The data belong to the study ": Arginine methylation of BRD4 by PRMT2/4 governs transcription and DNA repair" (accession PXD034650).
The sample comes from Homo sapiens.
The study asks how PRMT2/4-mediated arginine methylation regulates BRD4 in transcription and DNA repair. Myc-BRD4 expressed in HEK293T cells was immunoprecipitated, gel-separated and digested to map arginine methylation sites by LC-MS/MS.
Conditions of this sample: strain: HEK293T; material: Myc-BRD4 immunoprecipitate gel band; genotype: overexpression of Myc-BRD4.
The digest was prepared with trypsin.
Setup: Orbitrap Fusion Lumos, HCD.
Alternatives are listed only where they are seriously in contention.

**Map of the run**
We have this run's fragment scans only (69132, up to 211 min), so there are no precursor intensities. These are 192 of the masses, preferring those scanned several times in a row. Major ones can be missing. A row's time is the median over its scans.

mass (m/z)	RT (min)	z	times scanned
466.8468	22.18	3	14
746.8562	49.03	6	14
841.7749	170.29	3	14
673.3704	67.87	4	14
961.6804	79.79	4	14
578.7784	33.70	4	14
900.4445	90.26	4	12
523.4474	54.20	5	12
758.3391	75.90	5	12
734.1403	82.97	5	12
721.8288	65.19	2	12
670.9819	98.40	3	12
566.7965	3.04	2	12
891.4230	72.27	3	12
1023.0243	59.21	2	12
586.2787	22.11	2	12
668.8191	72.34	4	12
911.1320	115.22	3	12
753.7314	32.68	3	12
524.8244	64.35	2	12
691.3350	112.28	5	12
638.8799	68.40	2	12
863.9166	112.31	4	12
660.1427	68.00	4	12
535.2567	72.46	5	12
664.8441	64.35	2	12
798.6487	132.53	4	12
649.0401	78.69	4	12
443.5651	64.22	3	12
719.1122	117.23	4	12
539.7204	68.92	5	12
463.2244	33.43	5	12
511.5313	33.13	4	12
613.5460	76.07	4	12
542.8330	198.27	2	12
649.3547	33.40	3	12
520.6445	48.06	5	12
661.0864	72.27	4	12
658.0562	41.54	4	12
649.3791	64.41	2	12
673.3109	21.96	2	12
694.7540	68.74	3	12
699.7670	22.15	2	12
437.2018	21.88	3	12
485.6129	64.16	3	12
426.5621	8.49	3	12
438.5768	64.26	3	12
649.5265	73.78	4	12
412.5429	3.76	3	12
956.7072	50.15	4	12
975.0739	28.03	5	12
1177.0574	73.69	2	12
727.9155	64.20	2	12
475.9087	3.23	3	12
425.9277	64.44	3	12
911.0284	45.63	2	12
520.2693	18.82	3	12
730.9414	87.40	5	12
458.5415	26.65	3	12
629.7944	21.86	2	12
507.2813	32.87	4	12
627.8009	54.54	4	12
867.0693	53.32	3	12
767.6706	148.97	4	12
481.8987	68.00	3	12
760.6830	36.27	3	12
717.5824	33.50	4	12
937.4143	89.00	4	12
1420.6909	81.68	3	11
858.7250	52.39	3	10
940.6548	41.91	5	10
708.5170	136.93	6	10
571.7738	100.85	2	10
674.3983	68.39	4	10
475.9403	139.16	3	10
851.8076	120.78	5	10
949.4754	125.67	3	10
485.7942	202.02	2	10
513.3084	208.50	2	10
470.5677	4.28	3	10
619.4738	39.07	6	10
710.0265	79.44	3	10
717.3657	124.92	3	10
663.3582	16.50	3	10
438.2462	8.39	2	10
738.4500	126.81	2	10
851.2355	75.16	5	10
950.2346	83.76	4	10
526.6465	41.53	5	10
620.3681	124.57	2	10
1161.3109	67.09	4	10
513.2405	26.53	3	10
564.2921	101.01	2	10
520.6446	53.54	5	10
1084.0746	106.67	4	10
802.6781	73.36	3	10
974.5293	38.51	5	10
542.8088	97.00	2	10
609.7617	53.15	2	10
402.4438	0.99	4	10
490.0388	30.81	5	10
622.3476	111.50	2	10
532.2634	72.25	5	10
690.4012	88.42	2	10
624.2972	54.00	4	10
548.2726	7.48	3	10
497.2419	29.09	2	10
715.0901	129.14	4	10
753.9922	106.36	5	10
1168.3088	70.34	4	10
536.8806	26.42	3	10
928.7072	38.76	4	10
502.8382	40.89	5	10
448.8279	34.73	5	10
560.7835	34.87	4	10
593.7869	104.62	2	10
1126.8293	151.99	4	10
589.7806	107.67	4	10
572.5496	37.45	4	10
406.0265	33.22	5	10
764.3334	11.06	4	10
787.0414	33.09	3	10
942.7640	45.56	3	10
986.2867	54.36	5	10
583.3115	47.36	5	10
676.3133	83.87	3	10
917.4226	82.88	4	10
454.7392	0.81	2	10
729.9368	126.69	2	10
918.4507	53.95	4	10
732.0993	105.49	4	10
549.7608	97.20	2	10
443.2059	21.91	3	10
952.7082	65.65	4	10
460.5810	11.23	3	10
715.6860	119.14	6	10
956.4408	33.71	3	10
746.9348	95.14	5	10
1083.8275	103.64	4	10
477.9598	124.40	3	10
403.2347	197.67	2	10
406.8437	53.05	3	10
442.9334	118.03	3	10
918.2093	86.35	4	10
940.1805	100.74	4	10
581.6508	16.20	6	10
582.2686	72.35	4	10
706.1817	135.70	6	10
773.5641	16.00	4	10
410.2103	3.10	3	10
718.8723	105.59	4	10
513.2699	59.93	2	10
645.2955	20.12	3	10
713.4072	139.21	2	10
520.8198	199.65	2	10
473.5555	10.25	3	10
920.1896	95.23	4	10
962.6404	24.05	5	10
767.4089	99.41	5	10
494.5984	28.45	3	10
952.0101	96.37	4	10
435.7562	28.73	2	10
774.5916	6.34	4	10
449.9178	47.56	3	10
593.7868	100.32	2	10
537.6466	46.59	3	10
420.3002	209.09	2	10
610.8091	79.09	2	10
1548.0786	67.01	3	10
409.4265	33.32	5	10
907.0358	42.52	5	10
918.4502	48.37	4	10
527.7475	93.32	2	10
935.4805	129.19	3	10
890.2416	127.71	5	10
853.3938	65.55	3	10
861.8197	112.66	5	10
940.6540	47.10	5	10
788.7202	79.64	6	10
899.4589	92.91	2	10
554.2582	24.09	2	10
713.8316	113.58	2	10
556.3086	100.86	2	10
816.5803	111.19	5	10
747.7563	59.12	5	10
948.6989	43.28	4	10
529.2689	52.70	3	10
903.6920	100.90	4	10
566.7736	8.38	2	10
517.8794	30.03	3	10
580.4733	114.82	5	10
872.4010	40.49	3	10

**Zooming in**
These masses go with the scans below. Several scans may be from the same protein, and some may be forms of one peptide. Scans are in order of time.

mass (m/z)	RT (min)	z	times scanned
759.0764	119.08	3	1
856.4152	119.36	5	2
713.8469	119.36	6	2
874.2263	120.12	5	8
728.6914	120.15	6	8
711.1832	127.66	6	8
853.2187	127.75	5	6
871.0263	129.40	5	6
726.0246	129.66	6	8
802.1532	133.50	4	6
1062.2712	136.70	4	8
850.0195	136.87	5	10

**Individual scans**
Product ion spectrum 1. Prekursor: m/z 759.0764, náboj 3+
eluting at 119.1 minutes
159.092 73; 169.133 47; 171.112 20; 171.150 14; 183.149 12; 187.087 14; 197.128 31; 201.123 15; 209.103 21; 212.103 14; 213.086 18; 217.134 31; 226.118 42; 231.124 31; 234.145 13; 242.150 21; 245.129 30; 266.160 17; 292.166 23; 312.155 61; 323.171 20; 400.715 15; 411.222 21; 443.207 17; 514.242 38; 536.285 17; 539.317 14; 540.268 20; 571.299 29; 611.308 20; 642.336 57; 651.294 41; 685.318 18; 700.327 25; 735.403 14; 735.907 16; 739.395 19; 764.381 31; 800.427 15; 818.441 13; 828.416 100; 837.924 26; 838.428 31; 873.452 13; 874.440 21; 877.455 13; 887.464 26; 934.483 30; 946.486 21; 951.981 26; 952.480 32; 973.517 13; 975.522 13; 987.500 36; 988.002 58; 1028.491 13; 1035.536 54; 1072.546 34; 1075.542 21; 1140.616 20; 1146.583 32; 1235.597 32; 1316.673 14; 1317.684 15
Annotation:
159.09,immonium W
171.11,y2-H2O
242.15,internal-ALG
266.16,b2
312.16,internal-PVD
411.22,internal-PVDV
443.21,internal-HAAY
536.29,internal-PFYK
540.27,internal-PVDVE
571.30,b5
611.31,internal-PVDVEA
642.34,b6
828.42,b7
837.92,b14^2
838.43,b14^2 iso1
887.46,b15^2
934.48,y16^2
951.98,b16^2
952.48,b16^2 iso1
987.50,b17^2
988.00,b17^2 iso1
1035.54,b18-NH3^2
1072.55,b9
1235.60,b10
Shortlist:
- KHAAYAWPFYKPVDVEALGL (0.90)

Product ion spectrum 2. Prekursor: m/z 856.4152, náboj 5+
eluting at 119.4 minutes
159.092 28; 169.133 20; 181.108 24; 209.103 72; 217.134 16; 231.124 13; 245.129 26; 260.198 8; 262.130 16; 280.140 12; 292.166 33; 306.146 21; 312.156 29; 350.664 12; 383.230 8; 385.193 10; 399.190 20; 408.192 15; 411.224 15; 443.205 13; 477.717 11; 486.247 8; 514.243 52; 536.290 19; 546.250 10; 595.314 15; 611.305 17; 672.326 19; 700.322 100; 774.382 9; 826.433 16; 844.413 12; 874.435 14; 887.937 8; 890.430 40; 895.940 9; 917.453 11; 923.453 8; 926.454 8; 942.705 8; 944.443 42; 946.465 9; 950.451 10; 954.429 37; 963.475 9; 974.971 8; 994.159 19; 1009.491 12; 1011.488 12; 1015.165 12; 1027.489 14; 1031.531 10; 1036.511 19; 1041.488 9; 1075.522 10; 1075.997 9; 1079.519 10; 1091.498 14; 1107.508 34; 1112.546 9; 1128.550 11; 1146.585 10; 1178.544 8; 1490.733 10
Annotation:
159.09,immonium W
181.11,a2
209.10,b2
217.13,internal-PF-CO
245.13,internal-PF
260.20,y2
262.13,b3-H2O
280.14,b3
292.17,internal-YK
306.15,internal-AAY
312.16,internal-PVD
350.66,b6^2
399.19,b7^2
408.19,internal-PFY
411.22,internal-PVDV
443.21,b4
477.72,y8^2
486.25,a5
514.24,b5
536.29,internal-PFYK
546.25,y9^2
595.31,y5
611.31,internal-PVDVEA
672.33,a6
700.32,b6
887.94,b15^2
890.43,y8-CH4SO
923.45,b16^2
944.44,b8
954.43,y8
1015.17,y26^3
1027.49,y9-CH4SO
1079.52,a9
1091.50,y9
1107.51,b9
Shortlist:
- HAAYAWPFYKPVDVEALGLHDYC(+57.02)DIIK(+14.02)HPM(+15.99)DM(+15.99)STIK (0.90)

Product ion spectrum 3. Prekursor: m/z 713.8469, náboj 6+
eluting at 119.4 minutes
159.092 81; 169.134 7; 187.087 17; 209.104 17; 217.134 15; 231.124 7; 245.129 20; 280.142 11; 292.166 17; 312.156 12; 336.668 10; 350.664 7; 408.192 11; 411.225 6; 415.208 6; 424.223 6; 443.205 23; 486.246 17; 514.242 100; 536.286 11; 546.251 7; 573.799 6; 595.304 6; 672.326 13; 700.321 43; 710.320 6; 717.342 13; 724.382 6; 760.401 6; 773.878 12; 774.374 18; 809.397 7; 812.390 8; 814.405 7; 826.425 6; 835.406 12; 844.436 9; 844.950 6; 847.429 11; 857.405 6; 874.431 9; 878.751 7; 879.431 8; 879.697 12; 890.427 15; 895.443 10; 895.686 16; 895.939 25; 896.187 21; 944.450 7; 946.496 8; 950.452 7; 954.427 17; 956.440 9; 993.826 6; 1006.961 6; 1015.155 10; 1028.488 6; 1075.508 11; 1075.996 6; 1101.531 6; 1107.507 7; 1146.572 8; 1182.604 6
Same neutral mass as scan 2, at another charge and at about the same time. Shared peaks include scan 2's b5, b6, b6^2, b8, b9, y8, y9^2 and y26^3.
Annotation:
159.09,immonium W
209.10,b2
217.13,internal-PF-CO
245.13,internal-PF
280.14,b3
292.17,internal-YK
312.16,internal-PVD
350.66,b6^2
408.19,internal-PFY
411.23,internal-PVDV
415.21,a4
443.21,b4
486.25,a5
514.24,b5
536.29,internal-PFYK
546.25,y9^2
672.33,a6
700.32,b6
773.88,b13^2
774.37,b13^2 iso1
814.41,b14-H2O^2
835.41,y21^3
890.43,y8-CH4SO
944.45,b8
954.43,y8
1006.96,y16^2
1015.16,y26^3
1107.51,b9
Shortlist:
- HAAYAWPFYKPVDVEALGLHDYC(+57.02)DIIK(+14.02)HPM(+15.99)DM(+15.99)STIK (0.85)
- something unlisted (0.15)

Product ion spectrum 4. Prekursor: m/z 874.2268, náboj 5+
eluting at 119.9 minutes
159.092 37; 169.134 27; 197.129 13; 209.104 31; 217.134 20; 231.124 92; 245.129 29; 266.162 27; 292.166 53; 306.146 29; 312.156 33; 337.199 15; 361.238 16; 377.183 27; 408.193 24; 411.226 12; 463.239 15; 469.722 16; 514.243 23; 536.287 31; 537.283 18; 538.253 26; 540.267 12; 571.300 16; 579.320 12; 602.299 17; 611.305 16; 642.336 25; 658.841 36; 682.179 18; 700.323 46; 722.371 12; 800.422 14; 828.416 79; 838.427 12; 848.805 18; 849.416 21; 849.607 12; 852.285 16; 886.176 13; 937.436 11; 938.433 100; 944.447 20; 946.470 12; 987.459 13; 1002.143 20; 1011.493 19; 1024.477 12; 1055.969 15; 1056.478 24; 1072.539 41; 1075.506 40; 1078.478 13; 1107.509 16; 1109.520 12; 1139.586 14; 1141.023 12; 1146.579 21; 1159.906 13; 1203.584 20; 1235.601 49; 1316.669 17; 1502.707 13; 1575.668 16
Annotation:
159.09,immonium W
169.13,internal-PV-CO
197.13,internal-PV
209.10,internal-HA
217.13,internal-PF-CO
245.13,internal-PF
266.16,b2
292.17,internal-YK
306.15,internal-AAY
312.16,internal-PVD
337.20,b3
377.18,internal-AAYA
408.19,internal-PFY
411.23,internal-PVDV
463.24,b8^2
469.72,y8^2
536.29,internal-PFYK
538.25,y9^2
540.27,internal-PVDVE
571.30,b5
579.32,y5
602.30,y10^2
611.31,internal-PVDVEA
642.34,b6
658.84,y11^2
722.37,b12-NH3^2
800.42,a7
828.42,b7
938.43,y8
1002.14,y26^3
1011.49,y9-CH4SO
1055.97,y17^2
1056.48,y17^2 iso1
1072.54,b9
1139.59,y10-CH4SO
1141.02,y19^2
1203.58,y10
1235.60,b10
1316.67,y11
1502.71,y26^2
Shortlist:
- KHAAYAWPFYKPVDVEALGLHDYC(+47.98)DIIKHPM(+15.99)DMSTIK (0.35)
- something unlisted (0.65)

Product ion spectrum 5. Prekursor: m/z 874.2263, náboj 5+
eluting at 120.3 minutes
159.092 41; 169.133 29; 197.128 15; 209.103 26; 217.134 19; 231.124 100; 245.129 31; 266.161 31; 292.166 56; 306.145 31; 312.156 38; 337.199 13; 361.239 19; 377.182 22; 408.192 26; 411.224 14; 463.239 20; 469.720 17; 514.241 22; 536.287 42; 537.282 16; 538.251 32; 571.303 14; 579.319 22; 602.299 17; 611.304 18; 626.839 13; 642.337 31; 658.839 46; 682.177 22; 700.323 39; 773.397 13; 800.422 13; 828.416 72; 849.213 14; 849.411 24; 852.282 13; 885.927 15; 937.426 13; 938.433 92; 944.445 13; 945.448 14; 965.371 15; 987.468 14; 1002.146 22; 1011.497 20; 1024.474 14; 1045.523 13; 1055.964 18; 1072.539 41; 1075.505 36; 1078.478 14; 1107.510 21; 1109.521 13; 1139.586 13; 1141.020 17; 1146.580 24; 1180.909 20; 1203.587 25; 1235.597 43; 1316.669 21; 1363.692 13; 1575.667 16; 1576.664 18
Annotation:
159.09,immonium W
169.13,internal-PV-CO
197.13,internal-PV
209.10,internal-HA
217.13,internal-PF-CO
245.13,internal-PF
266.16,b2
292.17,internal-YK
306.15,internal-AAY
312.16,internal-PVD
337.20,b3
377.18,internal-AAYA
408.19,internal-PFY
411.22,internal-PVDV
463.24,b8^2
469.72,y8^2
536.29,internal-PFYK
538.25,y9^2
571.30,b5
579.32,y5
602.30,y10^2
611.30,internal-PVDVEA
626.84,y11-CH4SO^2
642.34,b6
658.84,y11^2
800.42,a7
828.42,b7
938.43,y8
1002.15,y26^3
1011.50,y9-CH4SO
1055.96,y17^2
1072.54,b9
1075.51,y9
1139.59,y10-CH4SO
1141.02,y19^2
1203.59,y10
1235.60,b10
1316.67,y11
1363.69,b11
Shortlist:
- KHAAYAWPFYKPVDVEALGLHDYC(+47.98)DIIKHPM(+15.99)DMSTIK (0.35)
- something unlisted (0.65)

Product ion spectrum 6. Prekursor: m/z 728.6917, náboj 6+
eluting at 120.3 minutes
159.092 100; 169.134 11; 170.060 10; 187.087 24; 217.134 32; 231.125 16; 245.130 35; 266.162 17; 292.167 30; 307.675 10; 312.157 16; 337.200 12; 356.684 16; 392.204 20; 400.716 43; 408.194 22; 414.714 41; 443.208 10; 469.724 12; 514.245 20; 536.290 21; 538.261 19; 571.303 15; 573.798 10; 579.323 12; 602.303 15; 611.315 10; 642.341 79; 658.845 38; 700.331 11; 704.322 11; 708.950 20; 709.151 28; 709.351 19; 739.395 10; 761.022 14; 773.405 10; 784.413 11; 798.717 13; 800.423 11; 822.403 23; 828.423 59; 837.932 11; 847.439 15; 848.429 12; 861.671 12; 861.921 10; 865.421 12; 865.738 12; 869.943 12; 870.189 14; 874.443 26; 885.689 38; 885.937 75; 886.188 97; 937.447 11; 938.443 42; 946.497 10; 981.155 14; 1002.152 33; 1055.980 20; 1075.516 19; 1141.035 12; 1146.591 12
Annotation:
159.09,immonium W
266.16,b2
312.16,internal-PVD
337.20,b3
408.19,internal-PFY
414.71,b7^2
443.21,internal-HAAY
469.72,y8^2
536.29,internal-PFYK
538.26,y9^2
571.30,b5
579.32,y5
602.30,y10^2
642.34,b6
658.85,y11^2
704.32,y17^3
761.02,y19^3
798.72,y20^3
800.42,a7
822.40,y21^3
828.42,b7
837.93,b14^2
865.42,y22^3
874.44,y8-CH4SO
938.44,y8
1002.15,y26^3
1055.98,y17^2
1141.04,y19^2
Shortlist:
- KHAAYAWPFYKPVDVEALGLHDYC(+47.98)DIIKHPM(+15.99)DMSTIK (0.35)
- something unlisted (0.65)

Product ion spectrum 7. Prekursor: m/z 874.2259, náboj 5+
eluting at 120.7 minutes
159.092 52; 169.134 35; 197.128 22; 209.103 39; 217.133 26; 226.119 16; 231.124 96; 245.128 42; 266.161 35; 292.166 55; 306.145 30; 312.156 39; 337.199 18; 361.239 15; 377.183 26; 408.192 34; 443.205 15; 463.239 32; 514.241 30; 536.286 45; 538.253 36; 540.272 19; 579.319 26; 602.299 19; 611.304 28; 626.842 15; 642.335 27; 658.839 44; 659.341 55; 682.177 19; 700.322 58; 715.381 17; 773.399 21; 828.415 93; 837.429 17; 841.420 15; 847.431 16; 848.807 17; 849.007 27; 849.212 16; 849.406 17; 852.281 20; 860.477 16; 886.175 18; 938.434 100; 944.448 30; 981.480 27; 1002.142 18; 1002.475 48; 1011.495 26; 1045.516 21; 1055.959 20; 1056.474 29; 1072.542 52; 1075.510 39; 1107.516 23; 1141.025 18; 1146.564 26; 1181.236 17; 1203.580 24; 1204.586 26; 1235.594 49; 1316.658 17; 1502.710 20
Annotation:
159.09,immonium W
266.16,b2
306.15,internal-AAY
312.16,internal-PVD
337.20,b3
361.24,y3
377.18,internal-AAYA
408.19,internal-PFY
443.21,internal-HAAY
463.24,b8^2
536.29,internal-PFYK
538.25,y9^2
579.32,y5
602.30,y10^2
611.30,internal-PVDVEA
626.84,y11-CH4SO^2
642.34,b6
658.84,y11^2
659.34,y11^2 iso1
715.38,y12^2
828.42,b7
938.43,y8
1002.14,y26^3
1002.48,y26^3 iso1
1011.50,y9-CH4SO
1055.96,y17^2
1072.54,b9
1075.51,y9
1141.03,y19^2
1203.58,y10
1204.59,y10 iso1
1235.59,b10
1316.66,y11
1502.71,y26^2
Shortlist:
- KHAAYAWPFYKPVDVEALGLHDYC(+47.98)DIIKHPM(+15.99)DMSTIK (0.30)
- something unlisted (0.70)

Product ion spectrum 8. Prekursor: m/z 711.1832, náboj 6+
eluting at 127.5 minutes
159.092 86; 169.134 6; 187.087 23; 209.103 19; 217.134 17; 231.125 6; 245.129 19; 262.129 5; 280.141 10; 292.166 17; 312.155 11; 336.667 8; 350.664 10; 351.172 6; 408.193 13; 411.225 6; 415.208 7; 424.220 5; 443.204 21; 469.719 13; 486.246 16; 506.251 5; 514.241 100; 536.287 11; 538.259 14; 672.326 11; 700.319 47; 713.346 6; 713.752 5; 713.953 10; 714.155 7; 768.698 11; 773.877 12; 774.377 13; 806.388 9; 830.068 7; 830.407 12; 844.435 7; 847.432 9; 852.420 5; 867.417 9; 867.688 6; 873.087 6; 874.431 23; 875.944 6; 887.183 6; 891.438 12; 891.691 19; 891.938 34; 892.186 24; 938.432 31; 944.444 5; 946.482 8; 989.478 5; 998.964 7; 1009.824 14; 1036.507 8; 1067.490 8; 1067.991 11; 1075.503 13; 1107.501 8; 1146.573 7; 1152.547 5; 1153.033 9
Relative to scan 3, this peptide measures about 15.98 Da lighter. The peaks in common include scan 3's b3, b4, b5, b6, b6^2, b8, b9 and b13^2. Moved by the same mass, divided by the ion's charge: scan 3's y8 to 938.43, y16^2 to 998.96, y21^3 to 830.07, y26^3 to 1009.82.
Annotation:
159.09,immonium W
209.10,b2
217.13,internal-PF-CO
245.13,internal-PF
262.13,b3-H2O
280.14,b3
292.17,internal-YK
312.16,internal-PVD
350.66,b6^2
408.19,internal-PFY
411.23,internal-PVDV
415.21,a4
443.20,b4
469.72,y8^2
486.25,a5
514.24,b5
536.29,internal-PFYK
672.33,a6
700.32,b6
768.70,y19^3
773.88,b13^2
774.38,b13^2 iso1
806.39,y20^3
830.07,y21^3
830.41,y21^3 iso1
873.09,y22^3
874.43,y8-CH4SO
938.43,y8
944.44,b8
998.96,y16^2
1009.82,y26^3
1067.49,y17^2
1067.99,y17^2 iso1
1107.50,b9
1152.55,y19^2
Shortlist:
- HAAYAWPFYKPVDVEALGLHDYC(+57.02)DIIK(+14.02)HPM(+15.99)DMSTIK (0.50)
- HAAYAWPFYKPVDVEALGLHDYC(+57.02)DIIK(+14.02)HPMDM(+15.99)STIK (0.40)

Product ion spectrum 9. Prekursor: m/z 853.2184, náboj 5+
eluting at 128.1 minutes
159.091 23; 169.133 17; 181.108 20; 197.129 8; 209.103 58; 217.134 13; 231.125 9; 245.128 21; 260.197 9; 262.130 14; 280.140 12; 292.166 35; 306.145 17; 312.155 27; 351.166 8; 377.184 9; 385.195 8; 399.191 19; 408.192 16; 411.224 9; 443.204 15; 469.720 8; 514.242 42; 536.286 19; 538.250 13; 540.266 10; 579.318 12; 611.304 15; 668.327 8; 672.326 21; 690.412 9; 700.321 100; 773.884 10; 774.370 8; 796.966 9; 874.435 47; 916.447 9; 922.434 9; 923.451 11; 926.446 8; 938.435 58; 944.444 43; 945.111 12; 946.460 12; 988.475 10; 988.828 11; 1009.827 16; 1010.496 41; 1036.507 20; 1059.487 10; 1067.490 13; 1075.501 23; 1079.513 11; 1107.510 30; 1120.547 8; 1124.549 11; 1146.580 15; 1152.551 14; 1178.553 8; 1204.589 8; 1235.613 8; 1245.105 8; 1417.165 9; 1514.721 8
Compared with scan 3, the neutral mass is about 15.98 Da lighter. Recurring here: scan 3's b2, b3, b4, b5, b6, b8, b9 and b13^2. Shifted by that mass, divided by the ion's charge: scan 3's y8 to 938.44, y9^2 to 538.25, y26^3 to 1009.83.
Annotation:
159.09,immonium W
169.13,internal-PV-CO
181.11,a2
197.13,internal-PV
209.10,b2
217.13,internal-PF-CO
245.13,internal-PF
260.20,y2
262.13,b3-H2O
280.14,b3
292.17,internal-YK
306.15,internal-AAY
312.16,internal-PVD
377.18,internal-AAYA
399.19,b7^2
408.19,internal-PFY
411.22,internal-PVDV
443.20,b4
469.72,y8^2
514.24,b5
536.29,internal-PFYK
538.25,y9^2
540.27,internal-PVDVE
579.32,y5
611.30,internal-PVDVEA
672.33,a6
700.32,b6
773.88,b13^2
874.44,y8-CH4SO
916.45,a8
923.45,b16^2
938.44,y8
944.44,b8
1009.83,y26^3
1067.49,y17^2
1075.50,y9
1079.51,a9
1107.51,b9
1120.55,y19-CH4SO^2
1152.55,y19^2
1235.61,b10
1514.72,b26-NH3^2
Shortlist:
- HAAYAWPFYKPVDVEALGLHDYC(+57.02)DIIK(+14.02)HPM(+15.99)DMSTIK (0.80)
- HAAYAWPFYKPVDVEALGLHDYC(+57.02)DIIK(+14.02)HPMDM(+15.99)STIK (0.05)
- something unlisted (0.15)

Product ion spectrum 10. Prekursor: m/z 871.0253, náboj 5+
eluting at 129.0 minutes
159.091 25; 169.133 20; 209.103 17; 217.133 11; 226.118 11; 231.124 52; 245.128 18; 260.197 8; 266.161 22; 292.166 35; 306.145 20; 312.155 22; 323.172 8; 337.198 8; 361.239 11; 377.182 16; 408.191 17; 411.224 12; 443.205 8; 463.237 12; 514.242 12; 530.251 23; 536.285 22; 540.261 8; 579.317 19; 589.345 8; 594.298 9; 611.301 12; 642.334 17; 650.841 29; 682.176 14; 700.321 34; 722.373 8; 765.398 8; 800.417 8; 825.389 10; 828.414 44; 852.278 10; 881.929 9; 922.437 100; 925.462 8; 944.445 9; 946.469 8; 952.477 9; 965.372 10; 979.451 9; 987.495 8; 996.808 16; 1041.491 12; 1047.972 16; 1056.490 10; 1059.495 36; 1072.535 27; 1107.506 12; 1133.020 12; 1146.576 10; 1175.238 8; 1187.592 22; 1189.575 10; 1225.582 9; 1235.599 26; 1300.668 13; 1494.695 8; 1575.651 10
Relative to scan 1, this peptide measures about 2075.88 Da heavier. The peaks in common include scan 1's b2, b6, b7, b9, b10 and b17^2.
Annotation:
159.09,immonium W
209.10,internal-HA
217.13,internal-PF-CO
245.13,internal-PF
260.20,y2
266.16,b2
292.17,internal-YK
306.15,internal-AAY
312.16,internal-PVD
337.20,b3
377.18,internal-AAYA
408.19,internal-PFY
411.22,internal-PVDV
443.21,internal-HAAY
463.24,b8^2
530.25,y9^2
536.29,internal-PFYK
579.32,y5
594.30,y10^2
611.30,internal-PVDVEA
642.33,b6
650.84,y11^2
800.42,a7
825.39,y7
828.41,b7
922.44,y8
925.46,b8
987.50,b17^2
996.81,y26^3
1041.49,y9-H2O
1047.97,y17^2
1059.50,y9
1072.54,b9
1133.02,y19^2
1175.24,y30^3
1187.59,y10
1235.60,b10
1300.67,y11
Shortlist:
- KHAAYAWPFYKPVDVEALGLHDYC(+47.98)DIIKHPMDMSTIK (0.80)
- something unlisted (0.20)

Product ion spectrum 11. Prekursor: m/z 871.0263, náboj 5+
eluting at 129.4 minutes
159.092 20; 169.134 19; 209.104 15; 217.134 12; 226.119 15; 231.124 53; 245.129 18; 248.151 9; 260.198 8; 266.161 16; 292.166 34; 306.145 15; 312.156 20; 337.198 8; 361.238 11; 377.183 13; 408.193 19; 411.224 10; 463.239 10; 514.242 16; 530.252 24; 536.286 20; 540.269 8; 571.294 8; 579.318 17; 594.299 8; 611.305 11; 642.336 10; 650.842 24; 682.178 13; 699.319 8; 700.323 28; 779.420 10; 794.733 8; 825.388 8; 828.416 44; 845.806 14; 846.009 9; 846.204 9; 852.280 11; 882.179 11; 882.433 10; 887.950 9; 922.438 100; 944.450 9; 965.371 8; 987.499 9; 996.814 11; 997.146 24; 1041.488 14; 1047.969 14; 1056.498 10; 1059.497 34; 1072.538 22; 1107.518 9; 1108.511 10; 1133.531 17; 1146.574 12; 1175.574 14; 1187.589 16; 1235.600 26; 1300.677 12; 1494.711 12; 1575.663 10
Compared with scan 1, this peptide measures about 2075.89 Da heavier. Recurring here: scan 1's b2, b5, b6, b7, b9, b10 and b17^2.
Annotation:
159.09,immonium W
209.10,internal-HA
217.13,internal-PF-CO
245.13,internal-PF
248.15,b2-H2O
260.20,y2
266.16,b2
292.17,internal-YK
306.15,internal-AAY
312.16,internal-PVD
337.20,b3
377.18,internal-AAYA
408.19,internal-PFY
411.22,internal-PVDV
463.24,b8^2
530.25,y9^2
536.29,internal-PFYK
540.27,internal-PVDVE
571.29,b5
579.32,y5
594.30,y10^2
611.31,internal-PVDVEA
642.34,b6
650.84,y11^2
825.39,y7
828.42,b7
922.44,y8
987.50,b17^2
996.81,y26^3
997.15,y26^3 iso1
1041.49,y9-H2O
1047.97,y17^2
1059.50,y9
1072.54,b9
1187.59,y10
1235.60,b10
1300.68,y11
1494.71,y26^2
Shortlist:
- KHAAYAWPFYKPVDVEALGLHDYC(+47.98)DIIKHPMDMSTIK (0.80)
- something unlisted (0.20)

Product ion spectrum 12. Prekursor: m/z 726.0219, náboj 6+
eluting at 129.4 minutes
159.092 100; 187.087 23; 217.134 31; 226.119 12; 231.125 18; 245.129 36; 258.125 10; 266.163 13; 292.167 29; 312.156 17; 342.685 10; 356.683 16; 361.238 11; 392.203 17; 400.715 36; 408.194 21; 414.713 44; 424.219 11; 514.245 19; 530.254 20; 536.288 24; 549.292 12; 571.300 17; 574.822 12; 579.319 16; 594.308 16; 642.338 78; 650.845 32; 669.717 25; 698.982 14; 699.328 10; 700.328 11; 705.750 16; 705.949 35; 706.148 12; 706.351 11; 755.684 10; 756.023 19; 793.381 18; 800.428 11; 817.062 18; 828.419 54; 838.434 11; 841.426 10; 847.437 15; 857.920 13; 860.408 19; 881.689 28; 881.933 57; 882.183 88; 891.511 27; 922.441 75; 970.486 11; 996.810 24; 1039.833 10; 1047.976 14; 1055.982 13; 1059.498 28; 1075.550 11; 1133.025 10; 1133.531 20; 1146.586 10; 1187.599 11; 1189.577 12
Annotation:
159.09,immonium W
217.13,internal-PF-CO
245.13,internal-PF
258.13,internal-AW
266.16,b2
292.17,internal-YK
312.16,internal-PVD
408.19,internal-PFY
414.71,b7^2
530.25,y9^2
536.29,internal-PFYK
571.30,b5
579.32,y5
594.31,y10^2
642.34,b6
650.85,y11^2
698.98,y17^3
755.68,y19^3
756.02,y19^3 iso1
793.38,y20^3
800.43,a7
817.06,y21^3
828.42,b7
922.44,y8
996.81,y26^3
1047.98,y17^2
1059.50,y9
1133.03,y19^2
1133.53,y19^2 iso1
1187.60,y10
1189.58,y20^2
Shortlist:
- KHAAYAWPFYKPVDVEALGLHDYC(+47.98)DIIKHPMDMSTIK (0.35)
- something unlisted (0.65)

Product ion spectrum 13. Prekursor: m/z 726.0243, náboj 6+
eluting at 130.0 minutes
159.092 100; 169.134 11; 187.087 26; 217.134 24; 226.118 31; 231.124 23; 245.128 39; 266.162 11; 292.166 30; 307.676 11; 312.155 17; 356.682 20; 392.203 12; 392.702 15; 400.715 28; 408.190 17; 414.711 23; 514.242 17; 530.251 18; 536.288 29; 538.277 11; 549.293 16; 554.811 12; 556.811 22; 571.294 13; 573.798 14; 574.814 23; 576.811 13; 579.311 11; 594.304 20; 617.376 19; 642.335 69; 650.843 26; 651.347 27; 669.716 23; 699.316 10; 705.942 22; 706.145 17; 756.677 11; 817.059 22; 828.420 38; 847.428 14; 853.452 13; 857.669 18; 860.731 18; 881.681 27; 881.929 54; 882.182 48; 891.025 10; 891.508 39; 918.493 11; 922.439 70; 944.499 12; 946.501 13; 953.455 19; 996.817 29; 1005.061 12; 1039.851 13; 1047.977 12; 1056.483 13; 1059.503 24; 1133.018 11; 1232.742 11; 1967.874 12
Annotation:
159.09,immonium W
266.16,b2
312.16,internal-PVD
408.19,internal-PFY
414.71,b7^2
530.25,y9^2
536.29,internal-PFYK
571.29,b5
579.31,y5
594.30,y10^2
642.34,b6
650.84,y11^2
651.35,y11^2 iso1
817.06,y21^3
828.42,b7
922.44,y8
996.82,y26^3
1047.98,y17^2
1059.50,y9
1133.02,y19^2
Shortlist:
- KHAAYAWPFYKPVDVEALGLHDYC(+47.98)DIIKHPMDMSTIK (0.35)
- something unlisted (0.65)

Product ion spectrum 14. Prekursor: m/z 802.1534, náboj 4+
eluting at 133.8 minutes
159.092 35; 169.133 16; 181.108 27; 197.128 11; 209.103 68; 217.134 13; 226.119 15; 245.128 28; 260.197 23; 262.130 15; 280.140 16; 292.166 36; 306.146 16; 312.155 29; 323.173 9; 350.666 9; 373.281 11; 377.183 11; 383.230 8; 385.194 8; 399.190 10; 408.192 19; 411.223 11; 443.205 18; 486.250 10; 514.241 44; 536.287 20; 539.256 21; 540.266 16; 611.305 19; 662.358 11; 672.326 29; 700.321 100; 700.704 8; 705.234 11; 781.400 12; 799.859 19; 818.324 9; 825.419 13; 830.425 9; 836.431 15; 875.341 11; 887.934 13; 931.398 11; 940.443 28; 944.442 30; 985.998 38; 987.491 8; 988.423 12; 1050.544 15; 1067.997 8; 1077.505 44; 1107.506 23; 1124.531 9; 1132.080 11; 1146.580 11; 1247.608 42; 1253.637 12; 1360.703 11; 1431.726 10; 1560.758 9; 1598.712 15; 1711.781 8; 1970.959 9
Against scan 3, the neutral mass is about 1072.45 Da lighter. The peaks in common include scan 3's b2, b3, b4, b5, b6, b6^2, b8 and b9.
Annotation:
159.09,immonium W
169.13,internal-PV-CO
181.11,a2
197.13,internal-PV
209.10,b2
217.13,internal-PF-CO
245.13,internal-PF
260.20,y2
262.13,b3-H2O
280.14,b3
292.17,internal-YK
306.15,internal-AAY
312.16,internal-PVD
350.67,b6^2
373.28,y3
377.18,internal-AAYA
399.19,b7^2
408.19,internal-PFY
411.22,internal-PVDV
443.21,b4
486.25,a5
514.24,b5
536.29,internal-PFYK
539.26,y8^2
540.27,internal-PVDVE
611.31,internal-PVDVEA
662.36,y5
672.33,a6
700.32,b6
825.42,y6
830.43,y14^2
887.93,b15^2
940.44,y7
944.44,b8
986.00,y17^2
1077.51,y8
1107.51,b9
1247.61,y10
1253.64,y21^2
1360.70,y11
1431.73,b12
Shortlist:
- HAAYAWPFYKPVDVEALGLHDYC(+57.02)D(+14.02)IIK (0.95)

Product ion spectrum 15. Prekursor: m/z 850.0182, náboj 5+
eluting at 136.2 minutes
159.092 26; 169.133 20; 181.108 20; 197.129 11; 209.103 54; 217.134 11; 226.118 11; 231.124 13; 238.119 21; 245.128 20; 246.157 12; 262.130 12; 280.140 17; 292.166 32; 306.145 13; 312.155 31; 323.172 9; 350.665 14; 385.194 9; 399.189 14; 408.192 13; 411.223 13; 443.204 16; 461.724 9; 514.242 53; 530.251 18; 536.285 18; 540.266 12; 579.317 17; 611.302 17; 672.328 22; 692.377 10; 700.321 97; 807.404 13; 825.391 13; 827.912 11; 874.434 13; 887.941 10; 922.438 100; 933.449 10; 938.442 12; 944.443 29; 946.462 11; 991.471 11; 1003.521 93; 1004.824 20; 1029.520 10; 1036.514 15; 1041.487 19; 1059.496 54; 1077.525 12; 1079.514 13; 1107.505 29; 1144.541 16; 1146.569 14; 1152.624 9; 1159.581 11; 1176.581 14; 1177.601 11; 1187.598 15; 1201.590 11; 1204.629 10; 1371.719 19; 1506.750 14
Against scan 3, this peptide measures about 31.98 Da lighter. Recurring here: scan 3's b2, b3, b4, b5, b6, b6^2, b8 and b9. Moved by the same mass, divided by the ion's charge: scan 3's y8 to 922.44, y9^2 to 530.25.
Annotation:
159.09,immonium W
169.13,internal-PV-CO
181.11,a2
197.13,internal-PV
209.10,b2
217.13,internal-PF-CO
245.13,internal-PF
262.13,b3-H2O
280.14,b3
292.17,internal-YK
306.15,internal-AAY
312.16,internal-PVD
350.67,b6^2
399.19,b7^2
408.19,internal-PFY
411.22,internal-PVDV
443.20,b4
461.72,y8^2
514.24,b5
530.25,y9^2
536.29,internal-PFYK
540.27,internal-PVDVE
579.32,y5
611.30,internal-PVDVEA
672.33,a6
700.32,b6
825.39,y7
887.94,b15^2
922.44,y8
933.45,y15^2
944.44,b8
1041.49,y9-H2O
1059.50,y9
1079.51,a9
1107.51,b9
1144.54,y19^2
Shortlist:
- HAAYAWPFYKPVDVEALGLHDYC(+57.02)DIIK(+14.02)HPMDMSTIK (0.85)
- something unlisted (0.15)

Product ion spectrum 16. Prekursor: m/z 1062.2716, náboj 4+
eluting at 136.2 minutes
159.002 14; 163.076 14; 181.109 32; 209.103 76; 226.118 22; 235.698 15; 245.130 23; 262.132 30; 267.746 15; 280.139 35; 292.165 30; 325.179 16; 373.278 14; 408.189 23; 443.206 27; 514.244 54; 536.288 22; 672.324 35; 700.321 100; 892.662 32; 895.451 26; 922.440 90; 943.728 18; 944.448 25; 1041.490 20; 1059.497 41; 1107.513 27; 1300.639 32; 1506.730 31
Annotation:
181.11,a2
209.10,b2
245.13,internal-PF
262.13,b3-H2O
280.14,b3
292.17,internal-YK
408.19,internal-PFY
443.21,b4
514.24,b5
536.29,internal-PFYK
672.32,a6
700.32,b6
922.44,y8
944.45,b8
1041.49,y9-H2O
1059.50,y9
1107.51,b9
Shortlist:
- HAAYAWPFYKPVDVEALGLHDYC(+57.02)DIIK(+14.02)HPMDMSTIK (0.45)
- HAAYAWPFYK(+14.02)PVDVEALGLHDYC(+57.02)DIIKHPMDMSTIK (0.45)

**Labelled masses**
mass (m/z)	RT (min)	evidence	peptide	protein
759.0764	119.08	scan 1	KHAAYAWPFYKPVDVEALGL	BRD4
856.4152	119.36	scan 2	HAAYAWPFYKPVDVEALGLHDYC(+57.02)DIIK(+14.02)HPM(+15.99)DM(+15.99)STIK	BRD4
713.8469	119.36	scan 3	HAAYAWPFYKPVDVEALGLHDYC(+57.02)DIIK(+14.02)HPM(+15.99)DM(+15.99)STIK	BRD4
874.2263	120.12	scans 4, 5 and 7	KHAAYAWPFYKPVDVEALGLHDYC(+47.98)DIIKHPM(+15.99)DMSTIK (only a guess)	BRD4, if the peptide is right
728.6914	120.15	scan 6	KHAAYAWPFYKPVDVEALGLHDYC(+47.98)DIIKHPM(+15.99)DMSTIK (only a guess)	BRD4, if the peptide is right
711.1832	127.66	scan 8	HAAYAWPFYKPVDVEALGLHDYC(+57.02)DIIK(+14.02)HPM(+15.99)DMSTIK (site uncertain)	BRD4
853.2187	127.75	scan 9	HAAYAWPFYKPVDVEALGLHDYC(+57.02)DIIK(+14.02)HPM(+15.99)DMSTIK (site uncertain)	BRD4
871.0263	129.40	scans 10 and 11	KHAAYAWPFYKPVDVEALGLHDYC(+47.98)DIIKHPMDMSTIK (uncertain)	BRD4, if the peptide is right
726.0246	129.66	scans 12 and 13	KHAAYAWPFYKPVDVEALGLHDYC(+47.98)DIIKHPMDMSTIK (only a guess)	BRD4, if the peptide is right
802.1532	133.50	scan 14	HAAYAWPFYKPVDVEALGLHDYC(+57.02)D(+14.02)IIK	BRD4
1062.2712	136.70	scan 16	HAAYAWPFYKPVDVEALGLHDYC(+57.02)DIIK(+14.02)HPMDMSTIK (site uncertain)	BRD4
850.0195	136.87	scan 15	HAAYAWPFYKPVDVEALGLHDYC(+57.02)DIIK(+14.02)HPMDMSTIK	BRD4

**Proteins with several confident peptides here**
- Scans 1, 2, 3, 8, 9, 14, 15 and 16: 3 peptides of Bromodomain-containing protein 4 (BRD4, O60885). These scans cover residues 368-404 of its 1362 residues. Scans 4, 5, 6, 7, 10, 11, 12 and 13 may belong here too.